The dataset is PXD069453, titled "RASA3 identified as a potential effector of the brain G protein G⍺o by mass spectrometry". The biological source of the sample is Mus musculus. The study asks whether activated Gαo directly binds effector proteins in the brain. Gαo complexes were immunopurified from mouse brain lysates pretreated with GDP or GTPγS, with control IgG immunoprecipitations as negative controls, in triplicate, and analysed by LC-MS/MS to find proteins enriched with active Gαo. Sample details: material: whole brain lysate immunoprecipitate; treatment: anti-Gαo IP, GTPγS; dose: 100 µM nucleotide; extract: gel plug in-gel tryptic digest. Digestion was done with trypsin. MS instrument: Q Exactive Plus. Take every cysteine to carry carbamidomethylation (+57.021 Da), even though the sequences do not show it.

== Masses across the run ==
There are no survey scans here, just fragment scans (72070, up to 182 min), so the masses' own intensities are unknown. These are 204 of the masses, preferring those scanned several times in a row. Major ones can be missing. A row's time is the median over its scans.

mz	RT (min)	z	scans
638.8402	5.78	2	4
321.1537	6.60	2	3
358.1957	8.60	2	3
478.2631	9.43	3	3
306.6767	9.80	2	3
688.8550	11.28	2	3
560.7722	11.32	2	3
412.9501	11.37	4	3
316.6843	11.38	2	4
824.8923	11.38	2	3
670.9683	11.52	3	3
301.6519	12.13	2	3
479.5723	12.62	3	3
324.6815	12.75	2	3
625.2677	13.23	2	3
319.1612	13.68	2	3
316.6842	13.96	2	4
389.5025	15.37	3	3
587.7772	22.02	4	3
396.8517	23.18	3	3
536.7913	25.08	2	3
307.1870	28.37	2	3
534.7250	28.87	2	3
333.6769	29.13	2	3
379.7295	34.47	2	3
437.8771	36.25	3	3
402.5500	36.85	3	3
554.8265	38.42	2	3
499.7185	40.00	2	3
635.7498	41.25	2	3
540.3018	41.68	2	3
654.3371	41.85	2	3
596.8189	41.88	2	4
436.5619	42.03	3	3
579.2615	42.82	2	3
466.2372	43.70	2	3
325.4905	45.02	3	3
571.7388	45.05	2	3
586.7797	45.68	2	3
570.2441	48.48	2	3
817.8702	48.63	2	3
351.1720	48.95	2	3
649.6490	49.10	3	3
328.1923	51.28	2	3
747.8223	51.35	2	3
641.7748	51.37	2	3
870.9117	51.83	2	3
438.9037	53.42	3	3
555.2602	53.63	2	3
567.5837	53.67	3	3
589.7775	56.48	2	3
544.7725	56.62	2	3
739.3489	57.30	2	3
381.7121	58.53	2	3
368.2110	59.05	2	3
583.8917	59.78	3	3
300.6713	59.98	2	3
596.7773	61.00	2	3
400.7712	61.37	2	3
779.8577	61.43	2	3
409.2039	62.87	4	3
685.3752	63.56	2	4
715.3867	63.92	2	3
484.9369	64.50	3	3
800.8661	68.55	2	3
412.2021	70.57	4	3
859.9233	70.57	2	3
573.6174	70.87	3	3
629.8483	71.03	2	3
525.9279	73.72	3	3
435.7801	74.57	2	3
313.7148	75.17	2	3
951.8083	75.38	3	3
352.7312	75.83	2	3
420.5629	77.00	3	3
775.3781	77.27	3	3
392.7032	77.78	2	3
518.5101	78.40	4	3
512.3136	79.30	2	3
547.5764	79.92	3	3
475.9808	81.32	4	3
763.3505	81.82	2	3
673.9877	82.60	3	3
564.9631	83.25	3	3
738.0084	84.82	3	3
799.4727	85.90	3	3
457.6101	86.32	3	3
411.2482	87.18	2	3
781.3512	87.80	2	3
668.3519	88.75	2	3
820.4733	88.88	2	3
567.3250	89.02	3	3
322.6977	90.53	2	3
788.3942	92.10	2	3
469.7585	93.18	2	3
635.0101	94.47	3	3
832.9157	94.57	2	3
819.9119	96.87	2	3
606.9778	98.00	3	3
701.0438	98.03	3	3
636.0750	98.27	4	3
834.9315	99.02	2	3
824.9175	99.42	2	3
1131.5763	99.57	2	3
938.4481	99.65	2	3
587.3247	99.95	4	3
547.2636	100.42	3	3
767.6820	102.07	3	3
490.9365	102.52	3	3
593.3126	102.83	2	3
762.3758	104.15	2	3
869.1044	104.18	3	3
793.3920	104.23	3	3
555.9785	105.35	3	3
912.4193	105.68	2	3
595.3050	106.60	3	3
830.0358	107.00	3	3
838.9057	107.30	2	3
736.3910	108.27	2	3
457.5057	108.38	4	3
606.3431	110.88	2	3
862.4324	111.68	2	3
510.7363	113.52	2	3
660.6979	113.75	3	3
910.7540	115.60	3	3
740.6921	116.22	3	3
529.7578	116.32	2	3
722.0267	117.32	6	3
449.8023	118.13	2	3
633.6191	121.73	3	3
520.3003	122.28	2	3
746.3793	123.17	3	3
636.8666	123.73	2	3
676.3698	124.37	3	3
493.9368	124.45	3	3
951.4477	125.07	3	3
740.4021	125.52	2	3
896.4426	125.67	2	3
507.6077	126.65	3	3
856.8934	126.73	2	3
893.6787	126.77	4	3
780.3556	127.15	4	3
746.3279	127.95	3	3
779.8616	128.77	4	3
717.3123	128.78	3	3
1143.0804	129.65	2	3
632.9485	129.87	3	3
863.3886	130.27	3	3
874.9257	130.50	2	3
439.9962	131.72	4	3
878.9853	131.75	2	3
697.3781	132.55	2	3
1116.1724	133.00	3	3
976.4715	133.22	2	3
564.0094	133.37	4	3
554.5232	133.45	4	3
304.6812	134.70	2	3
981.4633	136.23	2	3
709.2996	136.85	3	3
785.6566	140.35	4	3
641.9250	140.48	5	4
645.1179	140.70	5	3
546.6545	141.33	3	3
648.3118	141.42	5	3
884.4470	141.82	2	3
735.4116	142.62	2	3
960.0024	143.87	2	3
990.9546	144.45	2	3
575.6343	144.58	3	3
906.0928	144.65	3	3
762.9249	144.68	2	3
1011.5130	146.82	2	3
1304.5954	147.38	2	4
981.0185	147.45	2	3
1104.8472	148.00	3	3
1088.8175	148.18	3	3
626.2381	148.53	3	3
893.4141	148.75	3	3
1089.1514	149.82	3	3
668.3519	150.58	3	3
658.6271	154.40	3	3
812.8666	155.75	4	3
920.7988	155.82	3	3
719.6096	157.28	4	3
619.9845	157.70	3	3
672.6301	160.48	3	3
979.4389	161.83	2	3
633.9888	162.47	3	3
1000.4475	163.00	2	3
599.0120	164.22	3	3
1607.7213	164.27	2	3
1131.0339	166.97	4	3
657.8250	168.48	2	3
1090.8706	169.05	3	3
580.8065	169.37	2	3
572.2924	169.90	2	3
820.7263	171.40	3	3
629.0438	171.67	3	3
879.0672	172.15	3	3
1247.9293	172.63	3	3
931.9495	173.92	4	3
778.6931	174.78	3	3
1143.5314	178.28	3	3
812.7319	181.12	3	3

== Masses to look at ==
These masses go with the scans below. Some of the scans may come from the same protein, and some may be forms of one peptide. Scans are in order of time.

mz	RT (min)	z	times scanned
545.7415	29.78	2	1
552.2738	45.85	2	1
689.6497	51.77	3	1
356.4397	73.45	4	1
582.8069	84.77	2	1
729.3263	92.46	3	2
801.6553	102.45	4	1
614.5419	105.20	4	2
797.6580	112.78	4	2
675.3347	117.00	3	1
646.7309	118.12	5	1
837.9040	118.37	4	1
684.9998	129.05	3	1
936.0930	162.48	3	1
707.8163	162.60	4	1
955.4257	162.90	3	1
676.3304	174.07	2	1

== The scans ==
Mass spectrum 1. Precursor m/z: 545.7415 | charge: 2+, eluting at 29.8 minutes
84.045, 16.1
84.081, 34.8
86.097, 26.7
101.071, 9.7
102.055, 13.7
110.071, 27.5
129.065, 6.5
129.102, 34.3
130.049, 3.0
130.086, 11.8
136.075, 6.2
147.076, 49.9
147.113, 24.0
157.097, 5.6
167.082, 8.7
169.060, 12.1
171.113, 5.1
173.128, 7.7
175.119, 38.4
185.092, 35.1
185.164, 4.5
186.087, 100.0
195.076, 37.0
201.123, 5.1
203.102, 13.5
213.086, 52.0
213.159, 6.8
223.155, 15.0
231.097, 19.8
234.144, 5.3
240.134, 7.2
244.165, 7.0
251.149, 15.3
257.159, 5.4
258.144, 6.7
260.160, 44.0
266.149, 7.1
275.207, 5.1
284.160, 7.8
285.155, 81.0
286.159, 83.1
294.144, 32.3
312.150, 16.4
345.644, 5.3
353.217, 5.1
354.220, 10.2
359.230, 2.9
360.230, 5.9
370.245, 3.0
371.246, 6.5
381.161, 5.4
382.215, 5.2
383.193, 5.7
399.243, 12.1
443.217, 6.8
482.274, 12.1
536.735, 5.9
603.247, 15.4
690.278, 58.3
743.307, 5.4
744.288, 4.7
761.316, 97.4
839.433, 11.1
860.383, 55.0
Assignments:
175.119	y1 +R
443.217	y3 +MH
603.247	y4 +C
690.278	y5 +S
345.644	y5++
761.316	y6 +A
381.161	y6++
860.383	y7 +V
130.049	b1 +(ac)-S
231.097	b2 +T
743.307	y6-H2O
744.288	y6-NH3
213.086	b2-H2O
383.193	b4-H2O
102.055	a1
203.102	a2
536.735	prec-H2O++
240.134	int. VAS-H2O
258.144	int. VAS
110.071	Imm-H
Assignment: (ac)-STVASCMHR
Estimated probability: 0.80

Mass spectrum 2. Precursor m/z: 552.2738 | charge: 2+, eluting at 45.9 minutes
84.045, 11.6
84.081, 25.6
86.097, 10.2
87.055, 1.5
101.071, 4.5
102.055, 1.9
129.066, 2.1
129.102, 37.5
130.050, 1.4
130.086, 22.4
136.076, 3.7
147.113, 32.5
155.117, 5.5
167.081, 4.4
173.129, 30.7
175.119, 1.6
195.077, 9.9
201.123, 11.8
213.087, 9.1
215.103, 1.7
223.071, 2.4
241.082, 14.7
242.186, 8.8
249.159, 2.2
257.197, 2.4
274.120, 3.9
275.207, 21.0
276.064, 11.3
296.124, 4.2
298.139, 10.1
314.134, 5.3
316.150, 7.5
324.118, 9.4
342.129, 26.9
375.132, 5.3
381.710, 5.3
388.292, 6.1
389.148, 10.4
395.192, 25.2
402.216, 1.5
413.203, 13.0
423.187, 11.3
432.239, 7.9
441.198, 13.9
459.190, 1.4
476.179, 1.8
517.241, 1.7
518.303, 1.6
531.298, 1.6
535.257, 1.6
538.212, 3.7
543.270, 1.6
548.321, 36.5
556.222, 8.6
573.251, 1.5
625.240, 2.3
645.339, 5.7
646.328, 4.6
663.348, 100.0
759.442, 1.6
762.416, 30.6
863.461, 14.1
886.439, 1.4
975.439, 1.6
Assignments:
147.113	y1 +K
275.207	y2 +K
388.292	y3 +L
548.321	y4 +C
663.348	y5 +D
762.416	y6 +V
381.710	y6++
863.461	y7 +T
432.239	y7++
241.082	b2 +(pyro)-QE
342.129	b3 +T
441.198	b4 +V
556.222	b5 +D
129.102	y1-H2O
130.086	y1-NH3
257.197	y2-H2O
531.298	y4-NH3
645.339	y5-H2O
646.328	y5-NH3
223.071	b2-H2O
324.118	b3-H2O
423.187	b4-H2O
538.212	b5-H2O
84.045	a1
213.087	a2
314.134	a3
413.203	a4
543.270	prec-H2O++
173.129	int. TV-CO
201.123	int. TV
215.103	int. VD
242.186	int. LK
274.120	int. CL
276.064	int. DC
298.139	int. TVD-H2O
316.150	int. TVD
375.132	int. VDC
389.148	int. DCL
402.216	int. CLK
476.179	int. TVDC
517.241	int. DCLK
84.081	Imm-K-NH3
86.097	Imm-L/I
101.071	Imm-Q
102.055	Imm-E
Assignment: (pyro)-QETVDCLKK
Estimated probability: 0.99

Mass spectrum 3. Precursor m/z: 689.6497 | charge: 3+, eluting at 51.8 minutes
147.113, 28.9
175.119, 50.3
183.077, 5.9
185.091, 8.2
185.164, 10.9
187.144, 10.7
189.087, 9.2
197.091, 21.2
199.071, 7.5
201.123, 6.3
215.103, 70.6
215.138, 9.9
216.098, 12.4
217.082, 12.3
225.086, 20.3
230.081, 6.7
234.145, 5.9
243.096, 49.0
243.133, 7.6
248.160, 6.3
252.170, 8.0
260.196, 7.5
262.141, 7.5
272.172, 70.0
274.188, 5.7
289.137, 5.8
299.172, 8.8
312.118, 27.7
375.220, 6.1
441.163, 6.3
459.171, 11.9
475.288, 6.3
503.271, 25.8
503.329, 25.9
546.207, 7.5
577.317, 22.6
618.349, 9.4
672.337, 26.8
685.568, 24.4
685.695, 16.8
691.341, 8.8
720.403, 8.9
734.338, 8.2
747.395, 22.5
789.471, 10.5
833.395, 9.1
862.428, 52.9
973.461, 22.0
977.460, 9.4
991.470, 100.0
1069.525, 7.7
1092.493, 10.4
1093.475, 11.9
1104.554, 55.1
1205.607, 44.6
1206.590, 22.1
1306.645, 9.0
Assignments:
175.119	y1 +R
274.188	y2 +V
503.329	y4 +TK
252.170	y4++
618.349	y5 +D
747.395	y6 +E
862.428	y7 +D
991.470	y8 +E
1104.554	y9 +I
1205.607	y10 +T
1306.645	y11 +T
243.096	b2 +(+26)-ES
459.171	b4 +SE
546.207	b5 +S
973.461	y8-H2O
225.086	b2-H2O
312.118	b3-H2O
441.163	b4-H2O
215.103	a2
187.144	int. TI-CO
189.087	int. ST
199.071	int. SE-H2O
215.138	int. TI
216.098	int. TN
217.082	int. SE
243.133	int. IE
Assignment: (+26)-ESSESTNTTIEDEDTKVR
Estimated probability: 0.85

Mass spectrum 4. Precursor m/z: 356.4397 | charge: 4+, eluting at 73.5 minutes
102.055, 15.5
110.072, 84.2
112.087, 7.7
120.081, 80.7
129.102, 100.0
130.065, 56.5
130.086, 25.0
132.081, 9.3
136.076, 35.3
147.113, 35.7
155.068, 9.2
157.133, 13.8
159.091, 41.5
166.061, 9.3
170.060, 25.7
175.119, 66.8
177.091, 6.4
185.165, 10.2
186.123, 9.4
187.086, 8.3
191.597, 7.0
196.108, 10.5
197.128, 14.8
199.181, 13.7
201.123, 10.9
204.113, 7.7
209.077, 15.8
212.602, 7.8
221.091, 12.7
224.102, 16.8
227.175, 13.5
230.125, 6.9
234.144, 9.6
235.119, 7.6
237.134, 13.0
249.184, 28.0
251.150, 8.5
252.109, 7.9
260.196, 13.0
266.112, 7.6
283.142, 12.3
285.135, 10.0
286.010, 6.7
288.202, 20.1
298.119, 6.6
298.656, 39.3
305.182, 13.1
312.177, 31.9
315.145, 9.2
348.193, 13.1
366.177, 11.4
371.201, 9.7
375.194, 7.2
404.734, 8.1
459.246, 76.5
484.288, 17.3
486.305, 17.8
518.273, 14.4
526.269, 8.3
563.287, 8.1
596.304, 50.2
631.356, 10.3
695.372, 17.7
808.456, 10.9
Assignments:
175.119	y1 +R
312.177	y2 +H
459.246	y3 +F
230.125	y3++
596.304	y4 +H
298.656	y4++
695.372	y5 +V
348.193	y5++
808.456	y6 +I
404.734	y6++
283.142	b3-H2O
186.123	int. GK
237.134	int. VH
285.135	int. HF
315.145	int. WQ
110.072	Imm-H
112.087	Imm-R-NH3
120.081	Imm-F
159.091	Imm-W
Assignment: DGKWQIVHFHR
Estimated probability: 0.99

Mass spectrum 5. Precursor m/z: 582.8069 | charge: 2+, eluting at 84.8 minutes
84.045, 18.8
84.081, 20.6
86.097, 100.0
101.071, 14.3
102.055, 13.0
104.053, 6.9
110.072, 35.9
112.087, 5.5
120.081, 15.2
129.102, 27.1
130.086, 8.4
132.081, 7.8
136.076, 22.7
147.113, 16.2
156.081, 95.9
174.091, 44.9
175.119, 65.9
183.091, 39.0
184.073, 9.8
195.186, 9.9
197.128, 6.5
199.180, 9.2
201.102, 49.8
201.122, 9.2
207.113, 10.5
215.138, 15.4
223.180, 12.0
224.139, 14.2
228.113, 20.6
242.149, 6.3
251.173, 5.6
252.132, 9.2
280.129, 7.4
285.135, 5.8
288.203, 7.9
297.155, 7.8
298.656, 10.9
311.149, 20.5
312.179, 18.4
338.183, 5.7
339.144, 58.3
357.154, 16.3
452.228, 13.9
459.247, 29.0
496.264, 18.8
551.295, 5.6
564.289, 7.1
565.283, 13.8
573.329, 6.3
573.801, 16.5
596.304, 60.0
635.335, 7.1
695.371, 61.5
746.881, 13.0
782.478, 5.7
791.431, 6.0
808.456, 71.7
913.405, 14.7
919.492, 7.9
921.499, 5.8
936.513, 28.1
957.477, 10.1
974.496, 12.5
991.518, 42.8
Relative to scan 4, this peptide measures about 258.13 Da lighter. Shared peaks include scan 4's y1, y2, y3, y4, y4++, y5 and y6.
Assignments:
175.119	y1 +R
312.179	y2 +H
459.247	y3 +F
596.304	y4 +H
298.656	y4++
695.371	y5 +V
808.456	y6 +I
936.513	y7 +Q
357.154	b2 +(ac)-WQ
791.431	y6-NH3
919.492	y7-NH3
339.144	b2-H2O
452.228	b3-H2O
551.295	b4-H2O
201.102	a1
573.801	prec-H2O++
242.149	int. QI
285.135	int. HF
84.045	Imm-Q-NH3
86.097	Imm-L/I
101.071	Imm-Q
110.072	Imm-H
112.087	Imm-R-NH3
120.081	Imm-F
Assignment: (ac)-WQIVHFHR
Estimated probability: 0.90

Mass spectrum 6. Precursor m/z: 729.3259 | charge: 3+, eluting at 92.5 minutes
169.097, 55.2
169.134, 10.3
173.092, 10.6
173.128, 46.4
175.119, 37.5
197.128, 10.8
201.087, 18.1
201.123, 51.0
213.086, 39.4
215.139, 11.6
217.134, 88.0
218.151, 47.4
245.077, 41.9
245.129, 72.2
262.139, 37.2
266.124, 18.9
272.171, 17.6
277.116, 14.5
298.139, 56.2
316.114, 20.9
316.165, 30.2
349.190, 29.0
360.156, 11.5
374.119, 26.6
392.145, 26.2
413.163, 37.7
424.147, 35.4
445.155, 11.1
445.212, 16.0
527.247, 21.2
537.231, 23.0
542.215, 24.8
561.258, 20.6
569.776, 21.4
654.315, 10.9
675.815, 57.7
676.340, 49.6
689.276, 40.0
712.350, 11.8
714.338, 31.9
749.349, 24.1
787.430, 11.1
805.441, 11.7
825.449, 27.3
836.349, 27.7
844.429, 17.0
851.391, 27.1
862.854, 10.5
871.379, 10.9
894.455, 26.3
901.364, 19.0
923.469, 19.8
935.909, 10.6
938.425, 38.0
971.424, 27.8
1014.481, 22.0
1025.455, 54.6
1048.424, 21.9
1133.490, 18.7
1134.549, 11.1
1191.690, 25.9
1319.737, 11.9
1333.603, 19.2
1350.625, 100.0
Assignments:
218.151	y2 +AK
349.190	y3 +M
714.338	y6 +NNH
851.391	y7 +H
938.425	y8 +S
1025.455	y9 +S
569.776	y10++ +L
1350.625	y12 +PD
675.815	y12++
749.349	y13++ +F
871.379	y15++ +DE
935.909	y16++ +E
971.424	y17++ +A
245.129	b2 +FP
316.165	b3 +A
445.212	b4 +E
689.276	b6 +DE
836.349	b7 +F
1048.424	b9 +PD
201.123	y2-NH3
561.258	y10-NH3++
1333.603	y12-NH3
217.134	a2
169.097	int. PA
173.092	int. AE-CO
201.087	int. AE
213.086	int. PD
245.077	int. ED
277.116	int. EF
298.139	int. PAE
316.114	int. AED
360.156	int. FPD
374.119	int. EDE
392.145	int. DEF
445.155	int. AEDE
Assignment: FPAEDEFPDLSSHNNHMAK
Estimated probability: 0.99

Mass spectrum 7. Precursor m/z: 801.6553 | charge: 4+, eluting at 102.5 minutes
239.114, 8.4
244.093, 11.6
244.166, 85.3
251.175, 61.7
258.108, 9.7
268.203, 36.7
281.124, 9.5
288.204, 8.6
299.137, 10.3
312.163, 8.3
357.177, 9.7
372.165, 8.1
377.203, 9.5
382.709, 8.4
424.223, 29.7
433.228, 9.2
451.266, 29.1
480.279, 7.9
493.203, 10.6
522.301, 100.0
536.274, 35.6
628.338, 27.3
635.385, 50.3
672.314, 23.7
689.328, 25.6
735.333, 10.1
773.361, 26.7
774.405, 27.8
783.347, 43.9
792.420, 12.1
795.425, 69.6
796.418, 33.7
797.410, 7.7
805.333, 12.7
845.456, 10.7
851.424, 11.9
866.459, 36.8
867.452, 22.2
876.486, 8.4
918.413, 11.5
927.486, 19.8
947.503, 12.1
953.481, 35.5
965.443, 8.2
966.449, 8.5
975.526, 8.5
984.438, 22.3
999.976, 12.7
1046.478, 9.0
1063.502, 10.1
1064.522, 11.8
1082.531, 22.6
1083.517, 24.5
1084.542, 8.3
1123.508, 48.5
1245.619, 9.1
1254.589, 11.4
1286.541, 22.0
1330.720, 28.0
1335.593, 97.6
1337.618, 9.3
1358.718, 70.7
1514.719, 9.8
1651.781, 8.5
Assignments:
288.204	y2 +IR
451.266	y3 +Y
522.301	y4 +A
635.385	y5 +I
795.425	y6 +C
866.459	y7 +A
953.481	y8 +S
1082.531	y9 +E
1254.589	y11 +GD
1514.719	y13 +LM(ox)
1651.781	y14 +H
999.976	y17++ +PHI
382.709	b7++
433.228	b8++ +T
845.456	b15++
975.526	b17++ +LM(ox)
1064.522	y9-H2O
1337.618	y12-CH4SO
312.163	b3-H2O
424.223	b8-H2O++
797.410	prec-NH3++++
Assignment: NSKPVHTTILNPHIHLM(ox)GDESACIAYIR
Estimated probability: 0.99

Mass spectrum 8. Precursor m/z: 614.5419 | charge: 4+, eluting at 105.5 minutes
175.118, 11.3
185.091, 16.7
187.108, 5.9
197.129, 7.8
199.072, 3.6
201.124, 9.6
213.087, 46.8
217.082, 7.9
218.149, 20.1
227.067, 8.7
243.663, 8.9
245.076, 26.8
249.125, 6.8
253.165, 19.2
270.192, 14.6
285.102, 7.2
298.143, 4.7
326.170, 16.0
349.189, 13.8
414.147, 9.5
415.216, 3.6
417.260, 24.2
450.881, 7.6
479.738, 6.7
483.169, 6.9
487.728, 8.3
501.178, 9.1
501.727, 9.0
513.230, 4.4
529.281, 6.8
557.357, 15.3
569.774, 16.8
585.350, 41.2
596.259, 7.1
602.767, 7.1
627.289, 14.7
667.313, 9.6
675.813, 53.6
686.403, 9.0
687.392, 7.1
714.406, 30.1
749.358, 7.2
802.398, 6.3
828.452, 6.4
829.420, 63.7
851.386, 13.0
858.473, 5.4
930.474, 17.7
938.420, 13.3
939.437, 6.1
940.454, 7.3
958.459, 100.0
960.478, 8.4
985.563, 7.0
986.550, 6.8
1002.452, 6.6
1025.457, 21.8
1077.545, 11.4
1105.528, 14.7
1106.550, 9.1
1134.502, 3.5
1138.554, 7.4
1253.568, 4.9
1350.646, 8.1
Relative to scan 6, the neutral mass is about 269.18 Da heavier. Shared peaks include scan 6's y2, y3, y7, y8, y9, y10++, y12++ and y13++. Shifted by that mass: that scan's b3 to 585.350 (b5 here), b6 to 958.459 (b8 here), b7 to 1105.528 (b9 here).
Assignments:
218.149	y2 +AK
349.189	y3 +M
851.386	y7
938.420	y8 +S
1025.457	y9 +S
513.230	y9++
1138.554	y10 +L
569.774	y10++
1253.568	y11 +D
627.289	y11++
675.813	y12++ +P
450.881	y12+++
749.358	y13++ +F
270.192	b2 +LR
417.260	b3 +F
585.350	b5 +PA
829.420	b7 +ED
415.216	b7++
958.459	b8 +E
479.738	b8++
1105.528	b9 +F
201.124	y2-NH3
253.165	b2-NH3
940.454	b8-H2O
557.357	a5
185.091	int. PD-CO
213.087	int. PD
217.082	int. ED-CO
227.067	int. ED-H2O
245.076	int. ED
326.170	int. PDL
Assignment: LRFPAEDEFPDLSSHNNHMAK
Estimated probability: 0.99

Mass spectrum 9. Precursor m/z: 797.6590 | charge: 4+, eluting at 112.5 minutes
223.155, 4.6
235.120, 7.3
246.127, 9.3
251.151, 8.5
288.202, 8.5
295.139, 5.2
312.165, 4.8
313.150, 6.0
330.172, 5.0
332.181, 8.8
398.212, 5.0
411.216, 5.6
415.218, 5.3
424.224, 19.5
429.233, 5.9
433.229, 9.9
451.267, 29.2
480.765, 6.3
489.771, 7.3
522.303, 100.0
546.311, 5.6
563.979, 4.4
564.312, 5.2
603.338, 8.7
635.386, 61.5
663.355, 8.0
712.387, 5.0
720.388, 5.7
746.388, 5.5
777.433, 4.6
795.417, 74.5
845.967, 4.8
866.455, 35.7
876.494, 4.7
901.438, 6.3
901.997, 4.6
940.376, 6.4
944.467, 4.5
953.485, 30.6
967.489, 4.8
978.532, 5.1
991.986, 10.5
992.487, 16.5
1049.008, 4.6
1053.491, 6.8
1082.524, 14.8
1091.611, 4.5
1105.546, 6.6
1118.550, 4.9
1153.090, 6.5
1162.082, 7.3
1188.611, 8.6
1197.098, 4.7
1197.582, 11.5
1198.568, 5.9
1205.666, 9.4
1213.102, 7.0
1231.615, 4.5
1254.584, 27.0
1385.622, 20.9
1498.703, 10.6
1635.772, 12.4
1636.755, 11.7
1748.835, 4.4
Relative to scan 7, this peptide measures about 15.99 Da lighter. The peaks in common include that scan's y3, y4, y5, y6, y7, y8, y9 and y11. Moved by the same mass, divided by the ion's charge: scan 7's y13 to 1498.703, y14 to 1635.772, y17++ to 991.986.
Assignments:
288.202	y2 +IR
451.267	y3 +Y
522.303	y4 +A
635.386	y5 +I
795.417	y6 +C
398.212	y6++
866.455	y7 +A
953.485	y8 +S
1082.524	y9 +E
1254.584	y11 +GD
1385.622	y12 +M
1498.703	y13 +L
1635.772	y14 +H
1748.835	y15 +I
991.986	y17++ +PH
1049.008	y18++ +N
1105.546	y19++ +L
1162.082	y20++ +I
330.172	b3 +NSK
663.355	b6 +PVH
332.181	b6++
433.229	b8++ +TT
978.532	b9 +I
489.771	b9++
1091.611	b10 +L
546.311	b10++
1205.666	b11 +N
603.338	b11++
720.388	b13++ +PH
563.979	b15+++ +IH
901.997	b16++ +L
1197.098	b22++
967.489	b26+++
312.165	b3-H2O
313.150	b3-NH3
746.388	b7-H2O
424.224	b8-H2O++
480.765	b9-H2O++
1153.090	b21-NH3++
1188.611	b22-NH3++
223.155	int. HI-CO
235.120	int. PH
251.151	int. HI
564.312	b15+++ M+1
992.487	y17++ M+1
Assignment: NSKPVHTTILNPHIHLMGDESACIAYIR
Estimated probability: 0.99

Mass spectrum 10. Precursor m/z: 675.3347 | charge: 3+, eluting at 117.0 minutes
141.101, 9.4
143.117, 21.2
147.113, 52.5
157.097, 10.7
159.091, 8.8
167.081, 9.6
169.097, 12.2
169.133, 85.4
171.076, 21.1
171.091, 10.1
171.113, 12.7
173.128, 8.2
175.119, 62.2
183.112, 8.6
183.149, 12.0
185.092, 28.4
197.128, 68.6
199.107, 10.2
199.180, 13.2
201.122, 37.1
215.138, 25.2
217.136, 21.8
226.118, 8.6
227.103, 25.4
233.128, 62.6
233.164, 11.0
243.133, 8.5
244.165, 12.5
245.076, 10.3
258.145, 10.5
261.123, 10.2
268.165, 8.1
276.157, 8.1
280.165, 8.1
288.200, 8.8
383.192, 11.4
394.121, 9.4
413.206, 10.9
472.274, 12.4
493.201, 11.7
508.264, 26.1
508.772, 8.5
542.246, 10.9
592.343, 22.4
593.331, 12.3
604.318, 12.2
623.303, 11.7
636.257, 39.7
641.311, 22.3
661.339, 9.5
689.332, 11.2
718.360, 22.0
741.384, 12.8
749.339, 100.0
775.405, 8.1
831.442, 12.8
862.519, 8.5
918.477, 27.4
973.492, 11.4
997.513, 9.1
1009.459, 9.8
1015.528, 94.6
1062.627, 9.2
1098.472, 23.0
Assignments:
147.113	y1 +K
276.157	y2 +E
718.360	y6
831.442	y7 +I
918.477	y8 +S
1015.528	y9 +P
508.264	y9++
636.257	b5
749.339	b6 +I
1009.459	b8 +PY
258.145	y2-H2O
997.513	y9-H2O
226.118	b2-NH3
171.076	b3-NH3++
394.121	int. DDY
542.246	int. PSIDE
641.311	int. PSIDEV
Assignment: NKDDYIPYPSIDEVVEK
Estimated probability: 0.99

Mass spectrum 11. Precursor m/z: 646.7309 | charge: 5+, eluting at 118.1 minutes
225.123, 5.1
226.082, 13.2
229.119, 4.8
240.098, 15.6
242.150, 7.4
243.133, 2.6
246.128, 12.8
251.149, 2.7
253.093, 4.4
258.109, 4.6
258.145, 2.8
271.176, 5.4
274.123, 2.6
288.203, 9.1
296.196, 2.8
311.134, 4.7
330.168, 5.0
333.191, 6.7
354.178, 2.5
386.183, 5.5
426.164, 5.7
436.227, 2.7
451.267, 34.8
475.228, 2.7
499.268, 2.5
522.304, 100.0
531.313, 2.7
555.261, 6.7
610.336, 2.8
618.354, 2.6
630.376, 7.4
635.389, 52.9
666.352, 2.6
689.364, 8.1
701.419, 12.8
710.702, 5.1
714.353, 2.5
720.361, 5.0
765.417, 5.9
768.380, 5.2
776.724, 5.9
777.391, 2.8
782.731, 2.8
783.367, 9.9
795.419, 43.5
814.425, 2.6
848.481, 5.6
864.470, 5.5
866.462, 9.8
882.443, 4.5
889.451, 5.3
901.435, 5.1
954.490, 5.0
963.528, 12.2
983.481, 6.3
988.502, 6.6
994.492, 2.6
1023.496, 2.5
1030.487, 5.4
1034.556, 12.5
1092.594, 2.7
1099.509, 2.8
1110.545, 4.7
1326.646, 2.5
Assignments:
288.203	y2 +IR
451.267	y3 +Y
522.304	y4 +A
635.389	y5 +I
795.419	y6 +C
866.462	y7 +A
271.176	y2-NH3
226.082	b2-H2O
354.178	b3-H2O
889.451	b8-H2O
246.128	int. CI-CO
251.149	int. HI
274.123	int. CI
Assignment: (ac)-NSKPVHTTILNPHIHLMGDESACIAYIR
Estimated probability: 0.35

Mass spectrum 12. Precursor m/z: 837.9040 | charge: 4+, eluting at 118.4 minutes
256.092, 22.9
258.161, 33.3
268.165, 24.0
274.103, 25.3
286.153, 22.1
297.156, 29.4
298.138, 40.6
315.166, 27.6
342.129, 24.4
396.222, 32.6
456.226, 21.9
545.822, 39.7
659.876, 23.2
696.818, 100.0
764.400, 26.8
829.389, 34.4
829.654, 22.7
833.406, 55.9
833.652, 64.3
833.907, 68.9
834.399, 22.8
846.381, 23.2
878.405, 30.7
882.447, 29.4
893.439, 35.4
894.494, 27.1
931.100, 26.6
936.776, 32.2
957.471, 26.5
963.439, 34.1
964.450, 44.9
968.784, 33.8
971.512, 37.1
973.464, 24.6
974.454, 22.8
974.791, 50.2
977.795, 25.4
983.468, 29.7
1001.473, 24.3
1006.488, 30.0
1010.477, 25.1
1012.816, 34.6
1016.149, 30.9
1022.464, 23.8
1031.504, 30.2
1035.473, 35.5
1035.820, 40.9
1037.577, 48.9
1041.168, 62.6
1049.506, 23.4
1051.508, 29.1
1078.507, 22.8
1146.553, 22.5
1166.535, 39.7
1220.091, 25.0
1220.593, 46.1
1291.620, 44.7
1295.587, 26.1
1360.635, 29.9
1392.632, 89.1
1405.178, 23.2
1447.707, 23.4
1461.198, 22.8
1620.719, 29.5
Assignments: none made
Assignment: no reliable match

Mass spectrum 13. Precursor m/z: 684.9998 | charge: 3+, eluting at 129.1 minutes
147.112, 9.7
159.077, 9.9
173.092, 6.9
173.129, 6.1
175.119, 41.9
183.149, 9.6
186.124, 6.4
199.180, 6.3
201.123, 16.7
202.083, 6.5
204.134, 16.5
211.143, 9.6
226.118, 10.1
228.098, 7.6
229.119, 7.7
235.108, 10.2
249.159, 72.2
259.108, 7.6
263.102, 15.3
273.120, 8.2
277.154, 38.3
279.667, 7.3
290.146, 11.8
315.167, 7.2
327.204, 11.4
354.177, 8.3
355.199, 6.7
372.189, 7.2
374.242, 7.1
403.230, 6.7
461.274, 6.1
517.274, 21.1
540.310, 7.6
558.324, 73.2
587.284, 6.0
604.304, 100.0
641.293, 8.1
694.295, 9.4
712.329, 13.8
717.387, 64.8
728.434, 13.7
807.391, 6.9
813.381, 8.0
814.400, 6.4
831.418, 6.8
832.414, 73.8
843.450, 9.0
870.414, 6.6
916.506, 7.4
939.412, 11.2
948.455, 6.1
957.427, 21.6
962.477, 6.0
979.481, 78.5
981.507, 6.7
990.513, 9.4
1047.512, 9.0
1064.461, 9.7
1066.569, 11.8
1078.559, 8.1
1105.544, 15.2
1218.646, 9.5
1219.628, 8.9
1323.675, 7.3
Assignments:
175.119	y1 +R
290.146	y2 +D
403.230	y3 +L
517.274	y4 +N
604.304	y5 +S
717.387	y6 +I
832.414	y7 +D
979.481	y8 +F
1078.559	y9 +V
159.077	b2 +GT
273.120	b4 +GG
372.189	b5 +V
587.284	y5-NH3
814.400	y7-H2O
354.177	b5-H2O
641.293	b8-H2O
712.329	b9-H2O
813.381	b10-H2O
957.427	b12-H2O
173.092	int. TA
173.129	int. IS-CO
201.123	int. IS
202.083	int. SN
229.119	int. DI
235.108	int. FD-CO
263.102	int. FD
315.167	int. ISN
Assignment: GTGGVDTAATGSVFDISNLDR
Estimated probability: 0.99
Likely interfering peptide: LYLNSNKLDFDGLPSGIGK, charge 3, m/z 684.37; its peaks: y1 147.112, y2 204.134, b2 277.154, y4 374.242, y5 461.274, y6 558.324, y8 728.434

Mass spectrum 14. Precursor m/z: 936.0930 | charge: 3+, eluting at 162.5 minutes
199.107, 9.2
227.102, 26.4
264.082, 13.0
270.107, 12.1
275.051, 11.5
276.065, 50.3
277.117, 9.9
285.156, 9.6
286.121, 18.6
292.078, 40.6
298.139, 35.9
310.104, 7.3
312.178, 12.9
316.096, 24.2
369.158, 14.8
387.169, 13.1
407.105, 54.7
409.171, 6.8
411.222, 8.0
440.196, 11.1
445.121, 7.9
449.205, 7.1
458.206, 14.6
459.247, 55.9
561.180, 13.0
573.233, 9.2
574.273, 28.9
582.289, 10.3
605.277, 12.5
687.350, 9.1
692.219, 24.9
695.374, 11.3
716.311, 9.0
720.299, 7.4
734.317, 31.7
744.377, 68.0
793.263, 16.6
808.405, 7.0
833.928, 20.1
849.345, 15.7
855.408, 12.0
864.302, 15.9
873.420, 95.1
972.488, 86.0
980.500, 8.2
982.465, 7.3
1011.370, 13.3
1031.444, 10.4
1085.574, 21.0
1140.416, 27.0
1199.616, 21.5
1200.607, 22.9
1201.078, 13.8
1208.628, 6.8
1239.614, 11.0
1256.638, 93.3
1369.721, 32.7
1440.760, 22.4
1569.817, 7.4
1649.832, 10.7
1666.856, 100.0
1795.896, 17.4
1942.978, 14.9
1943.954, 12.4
Assignments:
312.178	y2 +HR
459.247	y3 +F
574.273	y4 +D
744.377	y6 +GL
873.420	y7 +E
972.488	y8 +V
1085.574	y9 +L
1199.616	y10 +N
1256.638	y11 +G
1369.721	y12 +L
1440.760	y13 +A
1666.856	y15 +PE
833.928	y15++
1795.896	y16 +E
1942.978	y17 +F
292.078	b2 +MC
407.105	b3 +D
561.180	b5 +PG
692.219	b6 +M
793.263	b7 +T
864.302	b8 +A
1011.370	b9 +F
1140.416	b10 +E
855.408	y7-H2O
1239.614	y11-NH3
1649.832	y15-NH3
264.082	a2
199.107	int. EP-CO
227.102	int. EP
270.107	int. DPG
276.065	int. CD
277.117	int. FE
285.156	int. LGN
286.121	int. PGM
298.139	int. PEA
387.169	int. PGMT
411.222	int. PEAL
449.205	int. TAFE
458.206	int. PGMTA
582.289	int. PEALGN
605.277	int. PGMTAF
Assignment: MCDPGMTAFEPEALGNLVEGLDFHR
Estimated probability: 0.99

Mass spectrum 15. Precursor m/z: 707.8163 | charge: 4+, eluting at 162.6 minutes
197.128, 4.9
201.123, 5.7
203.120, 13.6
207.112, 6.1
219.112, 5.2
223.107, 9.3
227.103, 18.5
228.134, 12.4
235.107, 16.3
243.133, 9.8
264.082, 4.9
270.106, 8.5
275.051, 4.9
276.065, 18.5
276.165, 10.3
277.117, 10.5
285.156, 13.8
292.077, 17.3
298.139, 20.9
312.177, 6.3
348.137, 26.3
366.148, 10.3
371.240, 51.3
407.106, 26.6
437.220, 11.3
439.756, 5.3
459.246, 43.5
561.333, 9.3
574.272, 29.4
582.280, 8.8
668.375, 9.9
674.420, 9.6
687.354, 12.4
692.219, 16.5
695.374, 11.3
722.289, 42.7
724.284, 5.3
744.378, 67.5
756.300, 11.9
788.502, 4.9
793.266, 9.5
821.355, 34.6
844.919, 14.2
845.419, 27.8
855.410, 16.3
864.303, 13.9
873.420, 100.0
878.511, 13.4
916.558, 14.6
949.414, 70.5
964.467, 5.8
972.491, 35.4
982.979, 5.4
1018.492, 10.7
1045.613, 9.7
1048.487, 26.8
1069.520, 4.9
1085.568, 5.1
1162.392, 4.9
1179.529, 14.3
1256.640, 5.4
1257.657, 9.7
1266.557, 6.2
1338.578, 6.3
Compared with scan 14, the neutral mass is about 21.98 Da heavier. Shared peaks include that scan's y2, y3, y4, y6, y7, y8, y9 and y11. Moved by the same mass, divided by the ion's charge: scan 14's y15++ to 844.919.
Assignments:
312.177	y2 +HR
459.246	y3 +F
574.272	y4 +D
687.354	y5 +L
744.378	y6 +G
873.420	y7 +E
972.491	y8 +V
1085.568	y9 +L
1256.640	y11 +GN
844.919	y15++
982.979	y17++ +FE
1018.492	y18++ +A
292.077	b2 +MC
407.106	b3 +D
692.219	b6 +PGM
793.266	b7 +T
864.303	b8 +A
855.410	y7-H2O
264.082	a2
219.112	int. AF
227.103	int. EP
228.134	int. NL
270.106	int. DPG
276.065	int. CD
277.117	int. FE
285.156	int. LGN
845.419	y15++ M+1
Assignment: MCDPGMTAFEPEALGNLVEGLDFHR with a sodium ion in place of a proton (+21.982 Da) (unlocalised)
Estimated probability: 0.90

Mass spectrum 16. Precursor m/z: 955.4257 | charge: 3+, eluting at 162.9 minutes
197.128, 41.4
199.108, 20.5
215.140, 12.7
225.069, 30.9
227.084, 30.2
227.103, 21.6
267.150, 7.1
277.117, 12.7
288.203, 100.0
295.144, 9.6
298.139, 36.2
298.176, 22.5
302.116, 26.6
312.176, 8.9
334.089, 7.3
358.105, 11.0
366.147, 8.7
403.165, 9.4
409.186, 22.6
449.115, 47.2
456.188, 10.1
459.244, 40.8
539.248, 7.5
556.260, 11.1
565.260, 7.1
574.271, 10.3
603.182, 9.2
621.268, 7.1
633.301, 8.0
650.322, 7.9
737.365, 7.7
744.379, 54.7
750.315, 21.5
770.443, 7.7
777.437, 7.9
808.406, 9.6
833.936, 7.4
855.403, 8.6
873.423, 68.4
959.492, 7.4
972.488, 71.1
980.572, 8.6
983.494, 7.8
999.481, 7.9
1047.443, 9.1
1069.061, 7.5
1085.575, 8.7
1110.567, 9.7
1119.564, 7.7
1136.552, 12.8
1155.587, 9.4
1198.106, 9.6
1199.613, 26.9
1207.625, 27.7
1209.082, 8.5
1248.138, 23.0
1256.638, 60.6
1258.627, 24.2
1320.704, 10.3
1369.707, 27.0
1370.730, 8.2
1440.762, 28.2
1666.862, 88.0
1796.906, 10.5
Compared with scan 14, this peptide measures about 58.00 Da heavier. Recurring here: scan 14's y8, y9, y10, y11, y12, y13, y15 and y15++.
Assignments:
312.176	y2 +HR
459.244	y3 +F
574.271	y4 +D
744.379	y6 +GL
873.423	y7 +E
972.488	y8 +V
1085.575	y9 +L
1199.613	y10 +N
1256.638	y11 +G
1369.707	y12 +L
1440.762	y13 +A
1666.862	y15 +PE
833.936	y15++
334.089	b2 +(ac)-MC
449.115	b3 +D
603.182	b5 +PG
556.260	y4-H2O
855.403	y7-H2O
199.108	int. EP-CO
227.103	int. EP
277.117	int. FE
298.139	int. PEA
302.116	int. PGM(ox)
403.165	int. PGM(ox)T
621.268	int. PGM(ox)TAF
Assignment: (ac)-MCDPGM(ox)TAFEPEALGNLVEGLDFHR
Estimated probability: 0.55
Other contenders: (ac)-MCDP(ox)GMTAFEPEALGNLVEGLDFHR 0.35
Localization is not certain.

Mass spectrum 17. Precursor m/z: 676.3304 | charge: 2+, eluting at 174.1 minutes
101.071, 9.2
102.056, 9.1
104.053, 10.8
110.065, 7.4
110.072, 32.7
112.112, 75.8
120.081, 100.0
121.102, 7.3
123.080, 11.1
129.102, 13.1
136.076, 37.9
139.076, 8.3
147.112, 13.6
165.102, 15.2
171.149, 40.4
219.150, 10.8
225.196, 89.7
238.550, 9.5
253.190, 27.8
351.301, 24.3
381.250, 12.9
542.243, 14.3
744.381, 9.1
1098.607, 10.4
Assignments: none made
Assignment: unknown

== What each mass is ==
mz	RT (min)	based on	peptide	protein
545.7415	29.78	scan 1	(ac)-STVASCMHR (uncertain)	Camk2a, if the peptide is right
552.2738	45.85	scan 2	(pyro)-QETVDCLKK	Camk2a (or a close relative)
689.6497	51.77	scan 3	(+26)-ESSESTNTTIEDEDTKVR	Camk2a
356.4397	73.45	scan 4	DGKWQIVHFHR	Camk2a
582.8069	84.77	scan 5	(ac)-WQIVHFHR	Camk2a
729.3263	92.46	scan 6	FPAEDEFPDLSSHNNHMAK	Ckb
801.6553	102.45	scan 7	NSKPVHTTILNPHIHLM(ox)GDESACIAYIR	Camk2a
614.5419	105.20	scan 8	LRFPAEDEFPDLSSHNNHMAK	Ckb
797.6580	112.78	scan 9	NSKPVHTTILNPHIHLMGDESACIAYIR	Camk2a
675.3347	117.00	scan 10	NKDDYIPYPSIDEVVEK	Rap1gap2
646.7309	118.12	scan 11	(ac)-NSKPVHTTILNPHIHLMGDESACIAYIR (only a guess)	Camk2a, if the peptide is right
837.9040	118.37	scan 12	unknown	-
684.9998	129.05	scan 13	GTGGVDTAATGSVFDISNLDR	Ckmt1
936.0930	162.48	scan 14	MCDPGMTAFEPEALGNLVEGLDFHR	Camk2a
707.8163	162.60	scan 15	MCDPGMTAFEPEALGNLVEGLDFHR, carrying a sodium ion in place of a proton (+21.982 Da) at an undetermined site	Camk2a
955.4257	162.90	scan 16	(ac)-MCDPGM(ox)TAFEPEALGNLVEGLDFHR (site uncertain)	Camk2a
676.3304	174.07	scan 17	unknown	-

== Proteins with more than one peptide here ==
- Scans 2, 3, 4, 5, 7, 9, 14, 15 and 16: 6 peptides of Calcium/calmodulin-dependent protein kinase type II subunit alpha (Camk2a, P11798). These scans cover residues 284-292, 329-346, 372-396, 406-433 and 459-469 of its 478 residues. 1 of the peptides could also come from a close relative. Scans 1 and 11 may belong here too.
- Scans 6 and 8: 2 peptides of Creatine kinase B-type (Ckb, Q04447). These scans cover residues 12-32 of its 381 residues.